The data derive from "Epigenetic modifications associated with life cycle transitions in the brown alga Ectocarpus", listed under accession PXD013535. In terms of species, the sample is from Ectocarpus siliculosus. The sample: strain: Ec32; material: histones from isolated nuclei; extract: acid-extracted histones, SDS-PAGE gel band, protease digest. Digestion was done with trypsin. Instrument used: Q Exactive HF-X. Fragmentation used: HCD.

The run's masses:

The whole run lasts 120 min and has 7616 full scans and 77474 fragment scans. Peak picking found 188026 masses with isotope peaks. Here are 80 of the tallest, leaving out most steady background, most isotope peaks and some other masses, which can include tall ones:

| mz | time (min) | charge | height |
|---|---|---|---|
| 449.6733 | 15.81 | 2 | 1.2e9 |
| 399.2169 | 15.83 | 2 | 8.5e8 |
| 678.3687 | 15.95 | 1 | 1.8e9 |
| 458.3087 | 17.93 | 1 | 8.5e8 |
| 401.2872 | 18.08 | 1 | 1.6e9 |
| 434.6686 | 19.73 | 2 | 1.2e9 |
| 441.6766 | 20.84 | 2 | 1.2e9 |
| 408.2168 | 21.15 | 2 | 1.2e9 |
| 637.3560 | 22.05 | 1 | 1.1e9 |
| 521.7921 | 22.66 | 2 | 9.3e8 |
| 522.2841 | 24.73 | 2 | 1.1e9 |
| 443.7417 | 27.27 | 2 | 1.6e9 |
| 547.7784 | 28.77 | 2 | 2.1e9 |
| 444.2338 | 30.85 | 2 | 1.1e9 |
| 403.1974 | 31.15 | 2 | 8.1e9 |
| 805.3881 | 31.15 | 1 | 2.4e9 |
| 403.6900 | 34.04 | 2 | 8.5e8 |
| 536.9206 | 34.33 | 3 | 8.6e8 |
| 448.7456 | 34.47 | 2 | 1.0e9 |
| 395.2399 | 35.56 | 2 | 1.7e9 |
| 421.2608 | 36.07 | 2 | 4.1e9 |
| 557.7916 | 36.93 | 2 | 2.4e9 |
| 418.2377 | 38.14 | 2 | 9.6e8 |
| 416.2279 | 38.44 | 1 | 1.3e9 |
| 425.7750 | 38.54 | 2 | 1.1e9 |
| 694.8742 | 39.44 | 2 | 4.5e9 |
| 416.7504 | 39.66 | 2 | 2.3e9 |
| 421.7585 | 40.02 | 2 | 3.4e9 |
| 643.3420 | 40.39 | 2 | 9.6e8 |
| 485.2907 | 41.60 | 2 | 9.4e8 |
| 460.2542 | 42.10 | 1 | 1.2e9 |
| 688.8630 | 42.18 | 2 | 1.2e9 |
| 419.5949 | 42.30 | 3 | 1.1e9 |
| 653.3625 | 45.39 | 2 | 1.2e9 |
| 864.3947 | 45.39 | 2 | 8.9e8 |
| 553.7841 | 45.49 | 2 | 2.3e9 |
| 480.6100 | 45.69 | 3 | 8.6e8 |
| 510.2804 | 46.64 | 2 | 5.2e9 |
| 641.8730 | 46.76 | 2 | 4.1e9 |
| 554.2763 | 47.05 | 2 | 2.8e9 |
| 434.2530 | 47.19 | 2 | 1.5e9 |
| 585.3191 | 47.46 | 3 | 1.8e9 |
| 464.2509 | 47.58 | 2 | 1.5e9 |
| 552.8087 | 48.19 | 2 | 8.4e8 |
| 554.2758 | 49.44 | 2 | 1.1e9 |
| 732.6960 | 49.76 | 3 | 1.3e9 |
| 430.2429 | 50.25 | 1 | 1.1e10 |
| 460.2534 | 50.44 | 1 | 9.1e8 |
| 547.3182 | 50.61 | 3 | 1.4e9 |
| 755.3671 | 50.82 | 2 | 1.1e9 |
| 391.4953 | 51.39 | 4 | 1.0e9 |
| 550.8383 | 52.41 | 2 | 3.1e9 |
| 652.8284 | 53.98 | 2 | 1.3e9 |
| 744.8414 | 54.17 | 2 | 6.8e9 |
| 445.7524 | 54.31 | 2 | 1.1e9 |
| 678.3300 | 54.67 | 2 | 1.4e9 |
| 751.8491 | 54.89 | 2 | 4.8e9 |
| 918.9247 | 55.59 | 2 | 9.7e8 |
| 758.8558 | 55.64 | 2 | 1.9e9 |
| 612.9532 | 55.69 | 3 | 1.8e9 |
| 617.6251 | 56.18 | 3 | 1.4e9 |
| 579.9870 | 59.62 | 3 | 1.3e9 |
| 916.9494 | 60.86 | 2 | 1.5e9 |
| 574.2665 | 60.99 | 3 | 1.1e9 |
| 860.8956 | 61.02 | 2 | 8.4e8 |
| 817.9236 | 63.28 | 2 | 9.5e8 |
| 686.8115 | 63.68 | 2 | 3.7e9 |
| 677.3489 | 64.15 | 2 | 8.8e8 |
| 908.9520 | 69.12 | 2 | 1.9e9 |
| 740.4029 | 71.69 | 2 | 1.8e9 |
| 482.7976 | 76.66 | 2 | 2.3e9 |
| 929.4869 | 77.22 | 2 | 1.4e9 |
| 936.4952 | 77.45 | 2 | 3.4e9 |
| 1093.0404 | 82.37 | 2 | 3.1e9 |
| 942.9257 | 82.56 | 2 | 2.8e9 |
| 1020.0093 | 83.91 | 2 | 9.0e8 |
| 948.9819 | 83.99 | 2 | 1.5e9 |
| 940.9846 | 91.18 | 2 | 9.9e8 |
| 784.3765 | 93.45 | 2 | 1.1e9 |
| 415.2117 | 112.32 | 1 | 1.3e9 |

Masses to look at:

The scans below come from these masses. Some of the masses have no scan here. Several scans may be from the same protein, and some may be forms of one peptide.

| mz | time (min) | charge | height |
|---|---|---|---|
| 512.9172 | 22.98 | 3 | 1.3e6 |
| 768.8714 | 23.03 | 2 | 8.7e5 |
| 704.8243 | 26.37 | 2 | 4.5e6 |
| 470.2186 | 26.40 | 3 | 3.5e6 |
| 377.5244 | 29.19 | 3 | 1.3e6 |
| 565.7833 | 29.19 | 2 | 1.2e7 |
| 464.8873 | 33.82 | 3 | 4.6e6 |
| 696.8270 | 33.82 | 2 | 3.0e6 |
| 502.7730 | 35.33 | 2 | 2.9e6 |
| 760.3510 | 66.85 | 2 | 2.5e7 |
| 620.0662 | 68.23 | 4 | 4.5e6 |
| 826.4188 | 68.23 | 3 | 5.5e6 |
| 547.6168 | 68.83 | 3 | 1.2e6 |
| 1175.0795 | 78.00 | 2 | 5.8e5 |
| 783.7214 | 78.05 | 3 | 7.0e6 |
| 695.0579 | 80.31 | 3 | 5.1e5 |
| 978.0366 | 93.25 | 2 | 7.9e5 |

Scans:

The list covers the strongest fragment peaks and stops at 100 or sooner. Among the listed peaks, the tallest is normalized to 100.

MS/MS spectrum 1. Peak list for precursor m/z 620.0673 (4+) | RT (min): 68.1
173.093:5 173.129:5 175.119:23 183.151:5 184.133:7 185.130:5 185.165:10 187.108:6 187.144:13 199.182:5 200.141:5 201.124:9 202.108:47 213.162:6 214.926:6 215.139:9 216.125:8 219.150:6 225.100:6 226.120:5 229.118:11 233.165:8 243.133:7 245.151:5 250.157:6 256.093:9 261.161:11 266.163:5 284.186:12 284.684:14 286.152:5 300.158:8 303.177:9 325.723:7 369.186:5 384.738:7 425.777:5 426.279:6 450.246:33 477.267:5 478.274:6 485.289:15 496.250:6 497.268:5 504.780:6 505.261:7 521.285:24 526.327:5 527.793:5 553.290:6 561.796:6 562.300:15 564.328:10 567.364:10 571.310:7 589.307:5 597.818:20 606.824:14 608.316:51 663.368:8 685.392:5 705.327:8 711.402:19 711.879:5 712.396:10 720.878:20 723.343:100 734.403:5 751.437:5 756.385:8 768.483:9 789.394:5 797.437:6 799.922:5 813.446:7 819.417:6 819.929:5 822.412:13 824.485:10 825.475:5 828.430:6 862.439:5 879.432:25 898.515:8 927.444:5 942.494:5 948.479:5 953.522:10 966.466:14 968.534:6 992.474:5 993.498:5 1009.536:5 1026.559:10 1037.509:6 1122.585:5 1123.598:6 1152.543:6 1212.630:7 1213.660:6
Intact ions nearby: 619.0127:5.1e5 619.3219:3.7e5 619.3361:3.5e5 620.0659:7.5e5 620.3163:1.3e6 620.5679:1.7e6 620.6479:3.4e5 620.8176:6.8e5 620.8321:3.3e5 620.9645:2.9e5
Interpretation: KHNLAFLETSALDASGVDSAFQR
Confidence: very high, 99%
Source protein: Rab11A, RAB family GTPase (Rab11A, D8LQC1)
Identified fragments: y1+ at 175.119 | int. LA at 185.130 | int. LD-CO at 201.124 | int. LE-CO at 215.139 | int. LD at 229.118 | int. FL-CO at 233.165 | int. LE at 243.133 | int. FL at 261.161 | b2+ at 266.163 | y2-NH3+ at 286.152 | int. ALD at 300.158 | y2+ at 303.177 | y3+ at 450.246 | b8++ at 477.267 | y4+ at 521.285 | b9++ at 527.793 | b10-H2O++ at 562.300 | b5+ at 564.328 | b10++ at 571.310 | b11-H2O++ at 597.818 | b11++ at 606.824 | y5+ at 608.316 | b12++ at 663.368 | y6-H2O+ at 705.327 | b6+ at 711.402 | b13-H2O++ at 711.879 | b13++ at 720.878 | y6+ at 723.343 | b14++ at 756.385 | b15++ at 799.922 | b16-H2O++ at 819.417 | y7+ at 822.412 | b7+ at 824.485 | b16++ at 828.430 | y8+ at 879.432 | y18-H2O++ at 948.479 | b8+ at 953.522 | y9+ at 966.466 | y10+ at 1037.509 | b10-H2O+ at 1123.598 | y11+ at 1152.543 | b11+ at 1212.630

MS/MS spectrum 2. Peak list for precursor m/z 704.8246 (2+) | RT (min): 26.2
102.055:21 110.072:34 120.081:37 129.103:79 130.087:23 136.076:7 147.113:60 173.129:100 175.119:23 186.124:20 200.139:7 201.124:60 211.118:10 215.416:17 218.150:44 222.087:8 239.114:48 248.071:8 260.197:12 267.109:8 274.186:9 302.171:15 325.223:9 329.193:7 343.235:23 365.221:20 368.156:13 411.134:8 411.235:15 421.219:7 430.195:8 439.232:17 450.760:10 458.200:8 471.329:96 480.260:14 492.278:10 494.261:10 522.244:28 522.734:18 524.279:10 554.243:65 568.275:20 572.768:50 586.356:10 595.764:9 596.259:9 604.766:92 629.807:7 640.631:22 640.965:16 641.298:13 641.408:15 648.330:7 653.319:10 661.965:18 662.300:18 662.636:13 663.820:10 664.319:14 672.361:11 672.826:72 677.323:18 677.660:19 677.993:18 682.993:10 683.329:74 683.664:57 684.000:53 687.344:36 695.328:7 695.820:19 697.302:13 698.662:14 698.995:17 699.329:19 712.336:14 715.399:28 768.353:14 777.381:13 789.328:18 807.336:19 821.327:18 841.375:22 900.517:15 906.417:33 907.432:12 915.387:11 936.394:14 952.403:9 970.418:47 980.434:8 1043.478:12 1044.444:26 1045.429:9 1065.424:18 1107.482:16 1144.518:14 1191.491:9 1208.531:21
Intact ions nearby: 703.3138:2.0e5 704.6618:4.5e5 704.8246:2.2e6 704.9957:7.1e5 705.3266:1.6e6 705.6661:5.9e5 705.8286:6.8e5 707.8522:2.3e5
Interpretation: TVTHEEAM(+15.99)EFAK
Confidence: very high, 99%
Source protein: Rab11A, RAB family GTPase (Rab11A, D8LQC1)
Identified fragments: imm. E at 102.055 | imm. H at 110.072 | imm. F at 120.081 | y1-H2O+ at 129.103 | y1-NH3+ at 130.087 | y1+ at 147.113 | a2+ at 173.129 | y2-H2O+ at 200.139 | b2+ at 201.124 | y2+ at 218.150 | b3+ at 302.171 | y3+ at 365.221 | int. THE at 368.156 | a4+ at 411.235 | b4-H2O+ at 421.219 | b4+ at 439.232 | b8++ at 458.200 | y4+ at 494.261 | y9-CH4SO++ at 522.244 | y9++ at 554.243 | b5+ at 568.275 | y10-CH4SO++ at 572.768 | y10-H2O++ at 595.764 | b10++ at 596.259 | y10++ at 604.766 | y5+ at 641.298 | p-CH4SO++ at 672.826 | p-H2O++ at 695.820 | y6+ at 712.336 | b7+ at 768.353 | y7-CH4SO+ at 777.381 | y7+ at 841.375 | y8-CH4SO+ at 906.417 | b8+ at 915.387 | y8-H2O+ at 952.403 | y8+ at 970.418 | b9-CH4SO+ at 980.434 | y9-CH4SO+ at 1043.478 | b9+ at 1044.444 | y9+ at 1107.482 | b10+ at 1191.491 | y10+ at 1208.531

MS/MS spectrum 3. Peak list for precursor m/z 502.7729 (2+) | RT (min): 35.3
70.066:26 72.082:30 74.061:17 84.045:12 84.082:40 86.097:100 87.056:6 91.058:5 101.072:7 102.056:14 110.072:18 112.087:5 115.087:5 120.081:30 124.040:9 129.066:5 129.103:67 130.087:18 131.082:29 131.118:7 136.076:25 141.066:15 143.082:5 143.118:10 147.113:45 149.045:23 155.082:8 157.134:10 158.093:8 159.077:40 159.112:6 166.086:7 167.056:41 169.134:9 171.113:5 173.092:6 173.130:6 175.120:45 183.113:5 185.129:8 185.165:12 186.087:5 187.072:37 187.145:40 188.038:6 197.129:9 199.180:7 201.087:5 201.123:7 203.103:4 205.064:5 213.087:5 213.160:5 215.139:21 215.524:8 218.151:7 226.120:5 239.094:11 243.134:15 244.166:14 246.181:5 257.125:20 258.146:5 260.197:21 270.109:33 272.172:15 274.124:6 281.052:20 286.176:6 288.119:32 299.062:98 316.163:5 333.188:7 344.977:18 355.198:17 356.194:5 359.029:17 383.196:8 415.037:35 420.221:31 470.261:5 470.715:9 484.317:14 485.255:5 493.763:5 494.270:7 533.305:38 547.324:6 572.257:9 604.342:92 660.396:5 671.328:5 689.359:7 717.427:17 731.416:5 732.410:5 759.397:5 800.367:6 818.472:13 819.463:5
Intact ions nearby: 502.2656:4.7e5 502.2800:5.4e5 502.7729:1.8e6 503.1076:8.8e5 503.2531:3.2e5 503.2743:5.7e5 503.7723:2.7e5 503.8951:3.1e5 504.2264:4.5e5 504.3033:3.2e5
Interpretation: GETIALSSAR
Confidence: very high, 99%
Source protein: Rab11A, RAB family GTPase (Rab11A, D8LQC1)
Identified fragments: imm. T at 74.061 | imm. E-H2O at 84.045 | imm. L/I at 86.097 | imm. E at 102.056 | imm. R-NH3 at 112.087 | y1-NH3+ at 158.093 | a2+ at 159.077 | y1+ at 175.120 | b2+ at 187.072 | b3-H2O+ at 270.109 | int. TIA at 286.176 | b3+ at 288.119 | y3-NH3+ at 316.163 | y3+ at 333.188 | b4-H2O+ at 383.196 | y4+ at 420.221 | p-H2O++ at 493.763 | y5+ at 533.305 | y6+ at 604.342 | y7+ at 717.427 | b8+ at 759.397 | y8+ at 818.472

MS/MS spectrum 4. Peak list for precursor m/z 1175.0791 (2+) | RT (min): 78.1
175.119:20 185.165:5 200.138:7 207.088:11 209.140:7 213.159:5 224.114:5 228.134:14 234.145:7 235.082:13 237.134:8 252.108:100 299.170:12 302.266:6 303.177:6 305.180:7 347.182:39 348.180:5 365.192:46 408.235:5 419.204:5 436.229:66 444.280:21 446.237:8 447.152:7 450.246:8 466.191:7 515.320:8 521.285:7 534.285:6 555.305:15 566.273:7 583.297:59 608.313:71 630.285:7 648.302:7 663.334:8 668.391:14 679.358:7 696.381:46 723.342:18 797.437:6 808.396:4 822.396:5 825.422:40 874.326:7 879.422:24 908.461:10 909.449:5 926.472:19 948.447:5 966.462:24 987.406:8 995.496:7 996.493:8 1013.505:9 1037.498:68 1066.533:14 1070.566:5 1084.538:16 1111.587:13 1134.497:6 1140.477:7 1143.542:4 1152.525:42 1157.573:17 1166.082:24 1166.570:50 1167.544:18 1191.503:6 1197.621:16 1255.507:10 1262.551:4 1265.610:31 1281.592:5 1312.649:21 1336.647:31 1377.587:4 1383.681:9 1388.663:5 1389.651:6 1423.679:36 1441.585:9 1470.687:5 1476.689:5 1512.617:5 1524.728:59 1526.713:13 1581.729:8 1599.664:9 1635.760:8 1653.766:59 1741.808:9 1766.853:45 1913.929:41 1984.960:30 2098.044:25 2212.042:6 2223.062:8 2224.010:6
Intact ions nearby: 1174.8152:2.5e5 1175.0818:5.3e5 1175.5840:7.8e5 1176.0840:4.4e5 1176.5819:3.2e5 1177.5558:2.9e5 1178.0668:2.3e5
Relative to scan 1, the neutral mass is about 128.10 Da lighter. Shared peaks include that scan's y3+, y4+, y5+, y6+, y8+, y9+, y10+ and y11+. Shifted by that mass: scan 1's b5+ to 436.229 (b4+ here), b6+ to 583.297 (b5+ here), b7+ to 696.381 (b6+ here), b8+ to 825.422 (b7+ here), b11+ to 1084.538 (b10+ here).
Interpretation: HNLAFLETSALDASGVDSAFQR
Confidence: very high, 98%
Source protein: Rab11A, RAB family GTPase (Rab11A, D8LQC1)
Identified fragments: y1+ at 175.119 | int. NL-CO at 200.138 | a2+ at 224.114 | int. NL at 228.134 | b2-NH3+ at 235.082 | b2+ at 252.108 | int. NLA at 299.170 | y2+ at 303.177 | b3-H2O+ at 347.182 | b3+ at 365.192 | a4+ at 408.235 | b4-NH3+ at 419.204 | b4+ at 436.229 | int. NLAF at 446.237 | y3+ at 450.246 | y4+ at 521.285 | a5+ at 555.305 | b5-NH3+ at 566.273 | b5+ at 583.297 | y5+ at 608.313 | a6+ at 668.391 | b6-NH3+ at 679.358 | b6+ at 696.381 | y6+ at 723.342 | b7-NH3+ at 808.396 | b7+ at 825.422 | y8+ at 879.422 | b8-H2O+ at 908.461 | b8-NH3+ at 909.449 | b8+ at 926.472 | y9-H2O+ at 948.447 | y9+ at 966.462 | b9-H2O+ at 995.496 | b9-H2O+ isotope at 996.493 | b9+ at 1013.505 | y10+ at 1037.498 | b10-H2O+ at 1066.533 | b10+ at 1084.538 | y11+ at 1152.525 | p-NH3++ at 1166.570 | b11+ at 1197.621 | y12+ at 1265.610 | b12+ at 1312.649 | y13+ at 1336.647 | b13+ at 1383.681 | y14+ at 1423.679 | y15+ at 1524.728 | y16-H2O+ at 1635.760 | y16+ at 1653.766 | y17+ at 1766.853 | y18+ at 1913.929 | y19+ at 1984.960 | y20+ at 2098.044

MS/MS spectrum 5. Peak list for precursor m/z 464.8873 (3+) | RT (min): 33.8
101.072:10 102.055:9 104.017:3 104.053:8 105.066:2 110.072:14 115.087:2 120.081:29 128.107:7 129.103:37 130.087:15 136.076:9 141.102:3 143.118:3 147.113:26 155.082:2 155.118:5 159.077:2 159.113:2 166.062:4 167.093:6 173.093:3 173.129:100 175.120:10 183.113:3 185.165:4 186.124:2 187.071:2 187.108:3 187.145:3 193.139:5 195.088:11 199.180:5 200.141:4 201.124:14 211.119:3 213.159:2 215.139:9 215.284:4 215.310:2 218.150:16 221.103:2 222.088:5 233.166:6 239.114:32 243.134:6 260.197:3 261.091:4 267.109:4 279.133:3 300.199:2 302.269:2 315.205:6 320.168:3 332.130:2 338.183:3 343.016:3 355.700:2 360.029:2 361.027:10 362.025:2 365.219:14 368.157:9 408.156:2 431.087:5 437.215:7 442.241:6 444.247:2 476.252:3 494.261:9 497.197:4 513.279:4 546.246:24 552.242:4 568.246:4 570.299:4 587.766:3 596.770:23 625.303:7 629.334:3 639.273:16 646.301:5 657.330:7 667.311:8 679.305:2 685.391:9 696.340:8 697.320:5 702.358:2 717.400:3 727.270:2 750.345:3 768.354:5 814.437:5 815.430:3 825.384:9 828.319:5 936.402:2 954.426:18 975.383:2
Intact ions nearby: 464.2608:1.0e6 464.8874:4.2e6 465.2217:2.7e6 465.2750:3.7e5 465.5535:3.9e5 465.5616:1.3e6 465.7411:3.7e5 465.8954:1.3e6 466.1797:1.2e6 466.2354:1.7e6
Compared with scan 2, the neutral mass is about 15.99 Da lighter. Recurring here: scan 2's b2+, b7+, y1+, y2+, y3+ and y4+. Moved by the same mass, divided by the ion's charge: that scan's y5+ to 625.303, y6+ to 696.340, y7+ to 825.384, y8+ to 954.426, y9++ to 546.246.
Interpretation: TVTHEEAMEFAK
Confidence: very high, 99%
Source protein: Rab11A, RAB family GTPase (Rab11A, D8LQC1)
Identified fragments: imm. E at 102.055 | imm. M at 104.053 | imm. H at 110.072 | imm. F at 120.081 | y1-H2O+ at 129.103 | y1-NH3+ at 130.087 | y1+ at 147.113 | a2+ at 173.129 | y3++ at 183.113 | y2-H2O+ at 200.141 | b2+ at 201.124 | int. TH-CO at 211.119 | y2+ at 218.150 | int. TH-H2O at 221.103 | int. TH at 239.114 | int. ME at 261.091 | int. HE at 267.109 | int. EAM at 332.130 | int. VTH at 338.183 | y3+ at 365.219 | int. THE at 368.157 | y4-H2O+ at 476.252 | y4+ at 494.261 | int. THEE at 497.197 | y9++ at 546.246 | y10-H2O++ at 587.766 | y10++ at 596.770 | y5+ at 625.303 | y11++ at 646.301 | b6-H2O+ at 679.305 | y6+ at 696.340 | b6+ at 697.320 | b7-H2O+ at 750.345 | b7+ at 768.354 | y7+ at 825.384 | y8+ at 954.426
Likely interfering peptide: RGEVAGSVSDFDR [z=3] - y1+ at 175.120 | y3+ at 437.215 | b4+ at 442.241 | b5+ at 513.279 | y4+ at 552.242 | b6+ at 570.299 | y5+ at 639.273 | b7+ at 657.330

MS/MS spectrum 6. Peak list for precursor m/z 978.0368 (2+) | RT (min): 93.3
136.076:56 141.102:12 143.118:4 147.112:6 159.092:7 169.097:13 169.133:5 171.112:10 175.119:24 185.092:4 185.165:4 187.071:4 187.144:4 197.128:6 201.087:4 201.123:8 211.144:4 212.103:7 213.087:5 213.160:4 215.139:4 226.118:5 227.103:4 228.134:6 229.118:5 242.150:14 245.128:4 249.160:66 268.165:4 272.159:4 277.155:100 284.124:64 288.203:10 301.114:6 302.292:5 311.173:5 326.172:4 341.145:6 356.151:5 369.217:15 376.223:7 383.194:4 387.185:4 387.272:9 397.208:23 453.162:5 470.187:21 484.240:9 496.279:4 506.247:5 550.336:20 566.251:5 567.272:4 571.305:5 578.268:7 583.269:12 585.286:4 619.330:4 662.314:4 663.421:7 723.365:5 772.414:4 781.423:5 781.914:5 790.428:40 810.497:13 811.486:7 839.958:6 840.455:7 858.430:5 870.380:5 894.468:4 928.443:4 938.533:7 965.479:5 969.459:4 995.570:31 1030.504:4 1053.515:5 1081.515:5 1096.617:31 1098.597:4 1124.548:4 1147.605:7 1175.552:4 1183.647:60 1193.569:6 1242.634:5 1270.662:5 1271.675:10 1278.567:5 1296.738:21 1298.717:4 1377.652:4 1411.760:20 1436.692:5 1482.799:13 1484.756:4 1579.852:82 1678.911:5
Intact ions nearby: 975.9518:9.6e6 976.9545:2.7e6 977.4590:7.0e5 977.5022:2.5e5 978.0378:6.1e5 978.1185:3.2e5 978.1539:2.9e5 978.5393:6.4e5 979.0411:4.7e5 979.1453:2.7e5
Interpretation: YLVPADLSTGQFIYVIR
Confidence: very high, 99%
Source protein: Autophagy-related protein (Atg8, D7G2U5)
Identified fragments: imm. Y at 136.076 | int. PA-CO at 141.102 | int. PA at 169.097 | int. VP-CO at 169.133 | y1+ at 175.119 | int. LV-CO at 185.165 | int. AD at 187.071 | int. VP at 197.128 | int. LS at 201.123 | int. LV at 213.160 | int. DL at 229.118 | a2+ at 249.160 | int. VPA at 268.165 | b2+ at 277.155 | int. PAD at 284.124 | y2+ at 288.203 | b3+ at 376.223 | int. VPAD at 383.194 | int. ADLS at 387.185 | y3+ at 387.272 | int. PADL at 397.208 | int. PADLS at 484.240 | y4+ at 550.336 | int. PADLST at 585.286 | y5+ at 663.421 | b7+ at 772.414 | y14-H2O++ at 781.423 | y14-NH3++ at 781.914 | y14++ at 790.428 | y6+ at 810.497 | y15++ at 839.958 | y15++ isotope at 840.455 | y8+ at 995.570 | y9+ at 1096.617 | y10+ at 1183.647 | y11+ at 1296.738 | y12+ at 1411.760 | y13+ at 1482.799 | y14+ at 1579.852 | y15+ at 1678.911

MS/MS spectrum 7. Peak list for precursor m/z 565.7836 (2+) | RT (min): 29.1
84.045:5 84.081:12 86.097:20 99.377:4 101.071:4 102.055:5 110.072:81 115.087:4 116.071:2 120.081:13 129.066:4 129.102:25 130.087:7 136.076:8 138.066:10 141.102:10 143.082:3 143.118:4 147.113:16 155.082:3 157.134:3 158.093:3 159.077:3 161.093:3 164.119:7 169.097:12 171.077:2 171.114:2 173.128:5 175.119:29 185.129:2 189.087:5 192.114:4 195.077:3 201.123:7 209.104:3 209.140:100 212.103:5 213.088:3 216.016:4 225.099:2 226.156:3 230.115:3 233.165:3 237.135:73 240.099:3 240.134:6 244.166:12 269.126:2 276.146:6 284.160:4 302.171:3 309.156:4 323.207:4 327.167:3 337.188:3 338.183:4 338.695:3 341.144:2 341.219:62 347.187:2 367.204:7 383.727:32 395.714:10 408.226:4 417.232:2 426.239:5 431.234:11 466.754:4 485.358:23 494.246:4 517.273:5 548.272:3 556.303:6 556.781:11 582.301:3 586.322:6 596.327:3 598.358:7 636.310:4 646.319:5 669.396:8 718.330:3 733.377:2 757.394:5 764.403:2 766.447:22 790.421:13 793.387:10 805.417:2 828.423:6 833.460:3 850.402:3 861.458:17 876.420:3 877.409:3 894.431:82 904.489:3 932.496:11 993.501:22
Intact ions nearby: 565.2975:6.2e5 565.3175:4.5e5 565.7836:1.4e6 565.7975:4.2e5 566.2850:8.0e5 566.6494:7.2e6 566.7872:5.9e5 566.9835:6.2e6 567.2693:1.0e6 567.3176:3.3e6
Interpretation: HVTFENVER
Confidence: very high, 99%
Source protein: Rab11A, RAB family GTPase (Rab11A, D8LQC1)
Identified fragments: imm. E-H2O at 84.045 | imm. E at 102.055 | imm. H at 110.072 | imm. F at 120.081 | y1-NH3+ at 158.093 | int. VT-CO at 173.128 | y1+ at 175.119 | int. VT at 201.123 | a2+ at 209.140 | b2+ at 237.135 | b3+ at 338.183 | y4+ at 517.273 | p-H2O++ at 556.781 | y5+ at 646.319 | y6+ at 793.387 | y7-H2O+ at 876.420 | y7-NH3+ at 877.409 | y7+ at 894.431 | y8+ at 993.501

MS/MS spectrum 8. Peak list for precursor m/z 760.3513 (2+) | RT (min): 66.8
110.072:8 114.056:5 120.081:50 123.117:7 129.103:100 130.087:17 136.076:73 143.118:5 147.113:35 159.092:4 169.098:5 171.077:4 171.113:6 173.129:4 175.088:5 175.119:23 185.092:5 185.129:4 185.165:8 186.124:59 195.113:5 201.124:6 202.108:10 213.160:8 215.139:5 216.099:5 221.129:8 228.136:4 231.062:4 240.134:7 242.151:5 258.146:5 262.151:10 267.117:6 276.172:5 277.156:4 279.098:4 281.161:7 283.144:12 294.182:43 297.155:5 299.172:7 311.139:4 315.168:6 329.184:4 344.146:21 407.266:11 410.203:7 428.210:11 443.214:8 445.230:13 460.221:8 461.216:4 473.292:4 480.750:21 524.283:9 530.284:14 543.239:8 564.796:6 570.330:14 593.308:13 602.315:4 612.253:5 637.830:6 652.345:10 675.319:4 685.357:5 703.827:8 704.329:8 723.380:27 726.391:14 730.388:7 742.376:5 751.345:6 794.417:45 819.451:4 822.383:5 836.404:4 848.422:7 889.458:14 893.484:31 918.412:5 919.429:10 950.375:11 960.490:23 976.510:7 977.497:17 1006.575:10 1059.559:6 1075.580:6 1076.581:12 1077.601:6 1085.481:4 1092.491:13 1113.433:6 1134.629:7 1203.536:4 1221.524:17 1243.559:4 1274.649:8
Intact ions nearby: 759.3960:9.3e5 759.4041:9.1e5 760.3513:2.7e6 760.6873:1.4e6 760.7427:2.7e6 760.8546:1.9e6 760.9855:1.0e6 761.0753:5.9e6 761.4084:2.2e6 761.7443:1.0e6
Interpretation: (+42.01)-AGKEDEYDYLFK
Confidence: very high, 99%
Source protein: Rab11A, RAB family GTPase (Rab11A, D8LQC1)
Identified fragments: b1+ at 114.056 | imm. F at 120.081 | y1-H2O+ at 129.103 | y1-NH3+ at 130.087 | imm. Y at 136.076 | y1+ at 147.113 | b2+ at 171.077 | y2-H2O+ at 276.172 | y2-NH3+ at 277.156 | b3-H2O+ at 281.161 | y2+ at 294.182 | int. GKE-H2O at 297.155 | b3+ at 299.172 | int. GKE at 315.168 | y3+ at 407.266 | b4-H2O+ at 410.203 | b4+ at 428.210 | b5+ at 543.239 | y4+ at 570.330 | y10++ at 675.319 | y5+ at 685.357 | y11++ at 703.827 | y11++ isotope at 704.329 | p-H2O++ at 751.345 | y6+ at 848.422 | b8+ at 950.375 | y8+ at 1092.491 | b9+ at 1113.433 | y9+ at 1221.524
Likely interfering peptide: KVNQNAAYAVSGALVAAQYVSR [z=3] - y1+ at 175.119 | y2+ at 262.151 | y4+ at 524.283 | y5+ at 652.345 | y6+ at 723.380 | b7+ at 726.391 | y7+ at 794.417 | b8+ at 889.458 | y8+ at 893.484 | b9+ at 960.490 | y9+ at 1006.575 | b10+ at 1059.559 | y10+ at 1077.601 | y11+ at 1134.629 | b13+ at 1274.649

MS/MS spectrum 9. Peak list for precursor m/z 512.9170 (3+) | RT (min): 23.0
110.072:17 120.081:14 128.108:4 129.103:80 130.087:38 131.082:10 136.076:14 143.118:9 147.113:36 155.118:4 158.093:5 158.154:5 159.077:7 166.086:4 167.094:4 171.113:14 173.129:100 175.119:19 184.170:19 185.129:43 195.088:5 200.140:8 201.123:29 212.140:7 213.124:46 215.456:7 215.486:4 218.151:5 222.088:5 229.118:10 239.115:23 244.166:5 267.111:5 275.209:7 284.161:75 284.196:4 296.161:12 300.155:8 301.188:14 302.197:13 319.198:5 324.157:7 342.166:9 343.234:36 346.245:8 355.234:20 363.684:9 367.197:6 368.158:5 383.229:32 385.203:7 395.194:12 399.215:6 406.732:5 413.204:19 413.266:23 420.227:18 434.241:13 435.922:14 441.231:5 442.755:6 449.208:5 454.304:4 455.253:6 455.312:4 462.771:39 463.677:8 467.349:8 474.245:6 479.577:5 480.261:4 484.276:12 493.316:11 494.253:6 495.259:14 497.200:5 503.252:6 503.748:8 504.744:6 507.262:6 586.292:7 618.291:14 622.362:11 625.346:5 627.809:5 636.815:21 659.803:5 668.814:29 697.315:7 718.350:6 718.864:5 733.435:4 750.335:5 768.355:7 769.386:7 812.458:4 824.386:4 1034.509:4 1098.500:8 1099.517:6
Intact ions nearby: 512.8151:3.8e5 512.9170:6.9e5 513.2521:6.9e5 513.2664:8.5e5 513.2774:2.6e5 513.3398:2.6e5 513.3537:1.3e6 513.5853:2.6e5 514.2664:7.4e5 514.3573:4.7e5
Relative to scan 2, this peptide measures about 128.09 Da heavier. Shared peaks include scan 2's b2+, b7+ and y1+. Moved by the same mass, divided by the ion's charge: scan 2's y2+ to 346.245 (y3+ here), y3+ to 493.316 (y4+ here), y4+ to 622.362 (y5+ here), y5+ to 769.386 (y6+ here), y9++ to 618.291 (y10++ here).
Interpretation: TVTHEEAM(+15.99)EFAKK
Confidence: very high, 99%
Source protein: Rab11A, RAB family GTPase (Rab11A, D8LQC1)
Identified fragments: imm. H at 110.072 | imm. F at 120.081 | y1-H2O+ at 129.103 | y1-NH3+ at 130.087 | y1+ at 147.113 | a2+ at 173.129 | b2+ at 201.123 | y2+ at 275.209 | b3-H2O+ at 284.161 | y3+ at 346.245 | int. THE at 368.158 | y6++ at 385.203 | y4+ at 493.316 | int. THEE at 497.200 | y10-CH4SO++ at 586.292 | y10++ at 618.291 | y5+ at 622.362 | y11-CH4SO++ at 636.815 | y11-H2O++ at 659.803 | y11++ at 668.814 | b6+ at 697.315 | y12++ at 718.350 | b7-H2O+ at 750.335 | b7+ at 768.355 | y6+ at 769.386

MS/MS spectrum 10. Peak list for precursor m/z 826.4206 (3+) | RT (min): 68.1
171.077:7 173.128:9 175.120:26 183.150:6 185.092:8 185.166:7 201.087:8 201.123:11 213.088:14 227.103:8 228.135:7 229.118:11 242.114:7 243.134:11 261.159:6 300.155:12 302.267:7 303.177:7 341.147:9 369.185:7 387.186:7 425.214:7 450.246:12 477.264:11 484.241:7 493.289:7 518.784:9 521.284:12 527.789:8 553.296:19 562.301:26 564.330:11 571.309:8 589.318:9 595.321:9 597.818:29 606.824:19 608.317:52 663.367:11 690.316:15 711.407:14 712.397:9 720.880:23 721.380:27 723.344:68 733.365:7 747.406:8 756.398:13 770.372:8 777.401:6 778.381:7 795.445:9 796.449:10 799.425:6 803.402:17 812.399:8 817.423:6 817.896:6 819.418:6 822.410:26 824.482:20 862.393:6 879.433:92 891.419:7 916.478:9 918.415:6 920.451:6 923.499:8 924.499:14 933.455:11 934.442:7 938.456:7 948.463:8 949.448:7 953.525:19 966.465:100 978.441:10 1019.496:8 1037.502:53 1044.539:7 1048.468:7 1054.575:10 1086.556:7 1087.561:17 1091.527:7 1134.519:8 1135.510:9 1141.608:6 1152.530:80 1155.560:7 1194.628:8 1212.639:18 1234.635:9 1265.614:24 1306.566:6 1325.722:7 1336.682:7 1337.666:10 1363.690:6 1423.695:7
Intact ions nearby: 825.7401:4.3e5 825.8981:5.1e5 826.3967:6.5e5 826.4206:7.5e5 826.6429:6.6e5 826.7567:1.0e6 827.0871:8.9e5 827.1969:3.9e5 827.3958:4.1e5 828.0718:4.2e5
Same neutral mass as scan 1, at another charge and at about the same time. Shared peaks include scan 1's y4+, y5+, y6+, y7+, y8+, y9+, y10+ and y11+.
Interpretation: KHNLAFLETSALDASGVDSAFQR
Confidence: very high, 99%
Source protein: Rab11A, RAB family GTPase (Rab11A, D8LQC1)
Identified fragments: y1+ at 175.120 | int. LD-CO at 201.123 | int. NL at 228.135 | int. LD at 229.118 | int. LE at 243.134 | int. FL at 261.159 | int. ALD at 300.155 | y2+ at 303.177 | int. SALD at 387.186 | y3+ at 450.246 | b8++ at 477.264 | b4+ at 493.289 | b9-H2O++ at 518.784 | y4+ at 521.284 | b9++ at 527.789 | b10-H2O++ at 562.301 | b5+ at 564.330 | b10++ at 571.309 | b11-H2O++ at 597.818 | b11++ at 606.824 | y5+ at 608.317 | b12++ at 663.367 | b13++ at 720.880 | b13++ isotope at 721.380 | y6+ at 723.344 | b14++ at 756.398 | b16-H2O++ at 819.418 | y7+ at 822.410 | b7+ at 824.482 | y8+ at 879.433 | y9-H2O+ at 948.463 | y9-NH3+ at 949.448 | b8+ at 953.525 | y9+ at 966.465 | y10-H2O+ at 1019.496 | y10+ at 1037.502 | b9+ at 1054.575 | y11-H2O+ at 1134.519 | y11-NH3+ at 1135.510 | b10+ at 1141.608 | y11+ at 1152.530 | b11-H2O+ at 1194.628 | b11+ at 1212.639 | y12+ at 1265.614 | b12+ at 1325.722 | y14+ at 1423.695

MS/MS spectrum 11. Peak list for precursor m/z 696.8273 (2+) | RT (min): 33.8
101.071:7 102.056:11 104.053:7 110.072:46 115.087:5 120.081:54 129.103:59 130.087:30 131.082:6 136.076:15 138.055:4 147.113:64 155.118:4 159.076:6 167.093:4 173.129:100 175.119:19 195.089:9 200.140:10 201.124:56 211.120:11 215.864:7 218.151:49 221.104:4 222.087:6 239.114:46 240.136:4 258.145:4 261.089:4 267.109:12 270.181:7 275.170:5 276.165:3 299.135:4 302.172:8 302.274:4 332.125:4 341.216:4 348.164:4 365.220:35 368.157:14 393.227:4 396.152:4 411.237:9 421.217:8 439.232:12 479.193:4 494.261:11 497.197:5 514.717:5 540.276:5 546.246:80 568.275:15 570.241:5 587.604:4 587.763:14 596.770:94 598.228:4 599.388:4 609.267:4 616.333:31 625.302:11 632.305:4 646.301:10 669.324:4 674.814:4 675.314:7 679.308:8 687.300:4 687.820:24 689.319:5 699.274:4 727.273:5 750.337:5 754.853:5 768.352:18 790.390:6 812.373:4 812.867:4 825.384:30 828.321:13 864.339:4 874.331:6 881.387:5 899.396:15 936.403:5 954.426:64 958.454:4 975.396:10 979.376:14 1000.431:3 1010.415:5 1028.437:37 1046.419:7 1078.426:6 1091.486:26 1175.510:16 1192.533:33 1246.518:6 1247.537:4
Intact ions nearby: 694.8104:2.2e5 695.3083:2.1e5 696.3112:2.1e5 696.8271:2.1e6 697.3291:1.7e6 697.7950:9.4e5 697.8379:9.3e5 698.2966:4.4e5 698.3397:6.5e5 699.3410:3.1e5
Same neutral mass as scan 5, in a different charge state and at about the same time. Recurring here: that scan's y3+, y4+, y5+, y7+, y8+, y9++, y10++ and y11++.
Interpretation: TVTHEEAMEFAK
Confidence: very high, 99%
Source protein: Rab11A, RAB family GTPase (Rab11A, D8LQC1)
Identified fragments: imm. E at 102.056 | imm. M at 104.053 | imm. H at 110.072 | imm. F at 120.081 | y1-H2O+ at 129.103 | y1-NH3+ at 130.087 | y1+ at 147.113 | a2+ at 173.129 | y2-H2O+ at 200.140 | b2+ at 201.124 | int. TH-CO at 211.120 | y2+ at 218.151 | int. TH-H2O at 221.104 | int. TH at 239.114 | int. ME at 261.089 | int. HE at 267.109 | b3+ at 302.172 | int. EAM at 332.125 | y3+ at 365.220 | int. THE at 368.157 | int. HEE at 396.152 | a4+ at 411.237 | b4-H2O+ at 421.217 | b4+ at 439.232 | y4+ at 494.261 | int. THEE at 497.197 | b9++ at 514.717 | a5+ at 540.276 | y9++ at 546.246 | b5+ at 568.275 | y10-H2O++ at 587.763 | y10++ at 596.770 | y5+ at 625.302 | y11++ at 646.301 | b6-H2O+ at 679.308 | p-H2O++ at 687.820 | b7-H2O+ at 750.337 | b7+ at 768.352 | y7+ at 825.384 | b8-H2O+ at 881.387 | b8+ at 899.396 | y8+ at 954.426 | b9+ at 1028.437 | y9+ at 1091.486 | b10+ at 1175.510 | y10+ at 1192.533

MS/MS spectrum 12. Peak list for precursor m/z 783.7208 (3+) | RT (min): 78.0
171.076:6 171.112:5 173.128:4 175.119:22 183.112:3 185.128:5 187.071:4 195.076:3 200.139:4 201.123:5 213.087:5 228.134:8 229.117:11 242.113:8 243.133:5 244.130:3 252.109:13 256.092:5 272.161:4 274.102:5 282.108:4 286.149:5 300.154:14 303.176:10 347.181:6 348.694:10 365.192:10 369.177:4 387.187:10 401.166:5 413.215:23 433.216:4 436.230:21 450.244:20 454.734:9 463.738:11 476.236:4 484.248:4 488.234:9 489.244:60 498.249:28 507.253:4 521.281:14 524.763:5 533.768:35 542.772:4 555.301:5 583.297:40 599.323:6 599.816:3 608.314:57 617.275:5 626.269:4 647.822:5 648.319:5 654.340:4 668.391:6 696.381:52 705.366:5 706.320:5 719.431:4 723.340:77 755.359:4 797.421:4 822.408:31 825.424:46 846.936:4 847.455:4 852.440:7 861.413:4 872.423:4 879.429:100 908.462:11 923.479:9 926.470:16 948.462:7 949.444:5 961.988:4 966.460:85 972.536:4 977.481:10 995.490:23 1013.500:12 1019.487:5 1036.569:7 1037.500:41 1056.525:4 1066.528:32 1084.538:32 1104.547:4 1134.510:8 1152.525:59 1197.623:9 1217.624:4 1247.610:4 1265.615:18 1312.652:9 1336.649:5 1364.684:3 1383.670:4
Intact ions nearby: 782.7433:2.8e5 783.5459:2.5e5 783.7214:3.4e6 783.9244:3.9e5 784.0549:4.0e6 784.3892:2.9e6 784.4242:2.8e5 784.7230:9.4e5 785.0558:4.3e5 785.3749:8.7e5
The same neutral mass as scan 4, at another charge and at about the same time. Recurring here: that scan's y5+, y6+, y8+, y9+, y10+, y11+, y12+ and y13+.
Interpretation: HNLAFLETSALDASGVDSAFQR
Confidence: very high, 99%
Source protein: Rab11A, RAB family GTPase (Rab11A, D8LQC1)
Identified fragments: y1+ at 175.119 | int. LA at 185.128 | int. DA at 187.071 | int. NL-CO at 200.139 | int. LD-CO at 201.123 | int. NL at 228.134 | int. LD at 229.117 | int. LE at 243.133 | int. SGV at 244.130 | b2+ at 252.109 | int. DAS-H2O at 256.092 | int. SAL at 272.161 | int. DAS at 274.102 | y2-NH3+ at 286.149 | int. ALD at 300.154 | y2+ at 303.176 | b3-H2O+ at 347.181 | b6++ at 348.694 | b3+ at 365.192 | int. SALD at 387.187 | b7++ at 413.215 | y3-NH3+ at 433.216 | b4+ at 436.230 | y3+ at 450.244 | b8-H2O++ at 454.734 | b8++ at 463.738 | b9-H2O++ at 498.249 | b9++ at 507.253 | y4+ at 521.281 | b10-H2O++ at 533.768 | b10++ at 542.772 | a5+ at 555.301 | b5+ at 583.297 | y5+ at 608.314 | b12-H2O++ at 647.822 | b12-NH3++ at 648.319 | b6+ at 696.381 | y6-NH3+ at 706.320 | y6+ at 723.340 | y7+ at 822.408 | b7+ at 825.424 | y8-H2O+ at 861.413 | y8+ at 879.429 | b8-H2O+ at 908.462 | b8+ at 926.470 | y9+ at 966.460 | b9-H2O+ at 995.490 | b9+ at 1013.500 | y10-H2O+ at 1019.487 | y10+ at 1037.500 | b10-H2O+ at 1066.528 | b10+ at 1084.538 | y11-H2O+ at 1134.510 | y11+ at 1152.525 | b11+ at 1197.623 | y12+ at 1265.615 | b12+ at 1312.652 | y13+ at 1336.649

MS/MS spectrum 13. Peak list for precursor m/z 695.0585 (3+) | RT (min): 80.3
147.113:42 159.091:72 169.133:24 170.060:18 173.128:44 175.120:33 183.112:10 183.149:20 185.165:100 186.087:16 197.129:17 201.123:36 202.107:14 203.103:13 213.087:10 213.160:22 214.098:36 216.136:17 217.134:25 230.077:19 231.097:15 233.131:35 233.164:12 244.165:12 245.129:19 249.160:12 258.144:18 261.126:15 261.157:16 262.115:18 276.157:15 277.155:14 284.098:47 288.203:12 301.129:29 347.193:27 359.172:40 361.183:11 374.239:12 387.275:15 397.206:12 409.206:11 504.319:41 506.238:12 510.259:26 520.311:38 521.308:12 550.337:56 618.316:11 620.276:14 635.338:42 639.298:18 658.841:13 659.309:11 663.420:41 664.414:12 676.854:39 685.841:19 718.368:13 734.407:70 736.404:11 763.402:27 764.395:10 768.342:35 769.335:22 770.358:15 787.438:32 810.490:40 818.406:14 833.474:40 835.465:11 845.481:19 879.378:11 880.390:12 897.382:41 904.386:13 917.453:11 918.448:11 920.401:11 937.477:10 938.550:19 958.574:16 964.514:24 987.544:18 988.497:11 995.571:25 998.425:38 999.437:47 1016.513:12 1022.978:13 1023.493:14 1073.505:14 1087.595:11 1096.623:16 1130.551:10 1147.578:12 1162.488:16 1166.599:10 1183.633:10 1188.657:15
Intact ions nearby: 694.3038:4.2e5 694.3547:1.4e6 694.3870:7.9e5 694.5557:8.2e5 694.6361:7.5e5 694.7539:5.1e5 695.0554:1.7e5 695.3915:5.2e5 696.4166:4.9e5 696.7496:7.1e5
Relative to scan 6, this peptide measures about 128.09 Da heavier. Recurring here: that scan's y1+, y2+, y3+, y4+, y5+, y6+, y8+ and y9+. Moved by the same mass: scan 6's b3+ to 504.319 (b4+ here).
Interpretation: KYLVPADLSTGQFIYVIR
Confidence: very high, 99%
Source protein: Autophagy-related protein (Atg8, D7G2U5)
Identified fragments: y1+ at 175.120 | y2+ at 288.203 | y3+ at 387.275 | b4+ at 504.319 | y4+ at 550.337 | y5+ at 663.420 | b7+ at 787.438 | y6+ at 810.490 | y7+ at 938.550 | b9+ at 987.544 | y8+ at 995.571 | y9+ at 1096.623
Likely interfering peptide: WNPFNFNYTEEEYAEK [z=3] - y1+ at 147.113 | y2+ at 276.157 | b2+ at 301.129 | y3+ at 347.193 | y4+ at 510.259 | y5+ at 639.298 | y6+ at 768.342 | y7+ at 897.382

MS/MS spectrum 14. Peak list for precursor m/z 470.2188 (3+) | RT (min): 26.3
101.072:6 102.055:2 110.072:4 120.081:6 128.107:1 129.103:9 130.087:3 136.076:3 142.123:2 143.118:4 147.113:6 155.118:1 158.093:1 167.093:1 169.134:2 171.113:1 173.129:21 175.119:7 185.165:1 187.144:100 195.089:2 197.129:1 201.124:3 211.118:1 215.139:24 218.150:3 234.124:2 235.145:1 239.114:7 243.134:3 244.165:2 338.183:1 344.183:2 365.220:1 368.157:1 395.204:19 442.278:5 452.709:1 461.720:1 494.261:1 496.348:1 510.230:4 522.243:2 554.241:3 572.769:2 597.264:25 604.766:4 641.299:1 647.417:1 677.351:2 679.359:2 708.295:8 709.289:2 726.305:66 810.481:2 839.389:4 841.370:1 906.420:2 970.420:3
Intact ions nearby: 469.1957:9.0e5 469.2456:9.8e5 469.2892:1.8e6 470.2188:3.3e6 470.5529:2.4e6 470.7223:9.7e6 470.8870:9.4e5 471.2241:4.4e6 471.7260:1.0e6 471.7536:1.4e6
Same neutral mass as scan 2, at another charge and at about the same time. Recurring here: that scan's y2+, y3+, y4+, y5+, y7+, y8+, y9++ and y10++.
Interpretation: TVTHEEAM(+15.99)EFAK
Confidence: high, 90%
Source protein: Rab11A, RAB family GTPase (Rab11A, D8LQC1)
Identified fragments: imm. E at 102.055 | imm. H at 110.072 | imm. F at 120.081 | y1-H2O+ at 129.103 | y1-NH3+ at 130.087 | y1+ at 147.113 | a2+ at 173.129 | b2+ at 201.124 | y2+ at 218.150 | y3+ at 365.220 | y4+ at 494.261 | y9-CH4SO++ at 522.243 | y9++ at 554.241 | y10-CH4SO++ at 572.769 | y10++ at 604.766 | y5+ at 641.299 | y7+ at 841.370 | y8-CH4SO+ at 906.420 | y8+ at 970.420
Likely interfering peptide: TLESDGYR [z=2] - y1+ at 175.119 | b2+ at 215.139 | y2+ at 338.183 | b3+ at 344.183 | y3+ at 395.204 | y4+ at 510.230 | y5+ at 597.264 | y6+ at 726.305 | y7+ at 839.389

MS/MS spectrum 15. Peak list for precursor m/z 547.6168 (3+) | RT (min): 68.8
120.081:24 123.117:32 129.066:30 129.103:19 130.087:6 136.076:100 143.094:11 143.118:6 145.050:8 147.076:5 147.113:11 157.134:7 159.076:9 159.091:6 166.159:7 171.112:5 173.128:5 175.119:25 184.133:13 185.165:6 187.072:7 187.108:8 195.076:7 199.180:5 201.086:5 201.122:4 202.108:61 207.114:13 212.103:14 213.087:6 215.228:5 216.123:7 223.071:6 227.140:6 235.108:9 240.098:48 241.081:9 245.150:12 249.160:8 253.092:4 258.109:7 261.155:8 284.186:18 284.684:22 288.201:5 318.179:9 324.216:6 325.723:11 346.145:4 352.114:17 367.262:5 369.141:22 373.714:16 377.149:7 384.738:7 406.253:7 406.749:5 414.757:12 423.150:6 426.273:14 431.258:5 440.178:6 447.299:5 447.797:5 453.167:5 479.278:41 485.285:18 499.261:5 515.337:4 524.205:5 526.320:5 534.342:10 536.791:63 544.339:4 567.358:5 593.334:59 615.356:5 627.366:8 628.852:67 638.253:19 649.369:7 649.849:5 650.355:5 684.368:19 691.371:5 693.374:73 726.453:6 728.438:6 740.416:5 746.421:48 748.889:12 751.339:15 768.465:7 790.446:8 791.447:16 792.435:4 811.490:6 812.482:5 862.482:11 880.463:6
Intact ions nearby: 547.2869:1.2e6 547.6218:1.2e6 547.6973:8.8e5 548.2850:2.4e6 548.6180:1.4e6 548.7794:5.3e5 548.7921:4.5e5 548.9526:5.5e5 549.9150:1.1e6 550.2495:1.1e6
Interpretation: DHAEANIVVM(+15.99)LIGNK isolated at M+1
Confidence: high, 85%
Next best: DHAEAN(+0.98)IVVM(+15.99)LIGNK [very low, 5%]
Either deamidation, or the instrument picked a heavier isotope.
Source protein: Rab11A, RAB family GTPase (Rab11A, D8LQC1)
Identified fragments, taking the likeliest candidate: y1-H2O+ at 129.103 | y1-NH3+ at 130.087 | y1+ at 147.113 | b2+ at 253.092 | y2+ at 261.155 | y3+ at 318.179 | y4+ at 431.258 | b4+ at 453.167 | b5+ at 524.205 | y5+ at 544.339 | b6+ at 638.253 | y12-H2O++ at 649.849 | y12-NH3++ at 650.355 | y6+ at 691.371 | y7-CH4SO+ at 726.453 | b7+ at 751.339 | y7+ at 790.446 | y7+ isotope at 791.447

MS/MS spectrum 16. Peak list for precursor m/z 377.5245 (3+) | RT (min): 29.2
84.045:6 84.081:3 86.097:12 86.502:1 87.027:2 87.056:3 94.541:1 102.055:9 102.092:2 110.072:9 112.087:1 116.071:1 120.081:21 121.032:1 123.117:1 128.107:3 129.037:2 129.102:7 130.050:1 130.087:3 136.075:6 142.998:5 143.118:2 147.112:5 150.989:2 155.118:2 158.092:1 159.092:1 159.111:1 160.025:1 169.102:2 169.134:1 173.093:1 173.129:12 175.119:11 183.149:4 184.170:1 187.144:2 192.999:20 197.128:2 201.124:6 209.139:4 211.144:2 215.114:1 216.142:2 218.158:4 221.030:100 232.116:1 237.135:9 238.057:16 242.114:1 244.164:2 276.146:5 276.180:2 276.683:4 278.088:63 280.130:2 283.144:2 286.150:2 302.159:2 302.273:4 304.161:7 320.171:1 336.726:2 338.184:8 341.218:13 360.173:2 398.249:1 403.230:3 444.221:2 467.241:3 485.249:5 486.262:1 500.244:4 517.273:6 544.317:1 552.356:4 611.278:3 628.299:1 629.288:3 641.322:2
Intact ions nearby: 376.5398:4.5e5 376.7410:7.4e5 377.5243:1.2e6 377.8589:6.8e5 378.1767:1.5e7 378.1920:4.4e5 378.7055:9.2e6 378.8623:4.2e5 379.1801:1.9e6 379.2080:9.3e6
The same neutral mass as scan 7, in a different charge state and at about the same time. Recurring here: scan 7's b2+, b3+, y1+ and y4+.
Interpretation: HVTFENVER
Confidence: very high, 99%
Source protein: Rab11A, RAB family GTPase (Rab11A, D8LQC1)
Identified fragments: imm. E-H2O at 84.045 | imm. N at 87.056 | imm. E at 102.055 | imm. H at 110.072 | imm. R-NH3 at 112.087 | imm. F at 120.081 | y1-NH3+ at 158.092 | y1+ at 175.119 | a2+ at 209.139 | b2+ at 237.135 | y2-H2O+ at 286.150 | y2+ at 304.161 | b3-H2O+ at 320.171 | b3+ at 338.184 | y3+ at 403.230 | b4-H2O+ at 467.241 | b4+ at 485.249 | y4-NH3+ at 500.244 | y4+ at 517.273 | y5-H2O+ at 628.299 | y5-NH3+ at 629.288

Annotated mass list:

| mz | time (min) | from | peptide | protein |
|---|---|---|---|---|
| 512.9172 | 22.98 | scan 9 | TVTHEEAM(+15.99)EFAKK | Rab11A |
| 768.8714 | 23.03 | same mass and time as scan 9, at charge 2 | TVTHEEAM(+15.99)EFAKK | Rab11A |
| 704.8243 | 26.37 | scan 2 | TVTHEEAM(+15.99)EFAK | Rab11A |
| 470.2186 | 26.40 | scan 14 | TVTHEEAM(+15.99)EFAK | Rab11A |
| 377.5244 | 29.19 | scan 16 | HVTFENVER | Rab11A |
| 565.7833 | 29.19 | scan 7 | HVTFENVER | Rab11A |
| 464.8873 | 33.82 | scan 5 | TVTHEEAMEFAK | Rab11A |
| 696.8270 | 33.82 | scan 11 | TVTHEEAMEFAK | Rab11A |
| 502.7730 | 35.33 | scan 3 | GETIALSSAR | Rab11A |
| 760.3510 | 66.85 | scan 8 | (+42.01)-AGKEDEYDYLFK | Rab11A |
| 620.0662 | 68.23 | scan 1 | KHNLAFLETSALDASGVDSAFQR | Rab11A |
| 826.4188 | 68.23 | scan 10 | KHNLAFLETSALDASGVDSAFQR | Rab11A |
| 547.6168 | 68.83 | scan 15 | DHAEANIVVM(+15.99)LIGNK isolated at M+1 | Rab11A |
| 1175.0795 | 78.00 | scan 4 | HNLAFLETSALDASGVDSAFQR | Rab11A |
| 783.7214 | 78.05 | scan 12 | HNLAFLETSALDASGVDSAFQR | Rab11A |
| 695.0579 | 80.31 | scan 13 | KYLVPADLSTGQFIYVIR | Atg8 |
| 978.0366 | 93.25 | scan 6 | YLVPADLSTGQFIYVIR | Atg8 |

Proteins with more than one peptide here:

- Scans 1, 2, 3, 4, 5, 7, 8, 9, 10, 11, 12, 14, 15 and 16: 8 peptides of Rab11A, RAB family GTPase (Rab11A, D8LQC1). These scans cover residues 2-13, 96-104, 111-125, 133-167 and 194-203 of its 219 residues.
- Scans 6 and 13: 2 peptides of Autophagy-related protein (Atg8, D7G2U5). These scans cover residues 47-64 of its 115 residues.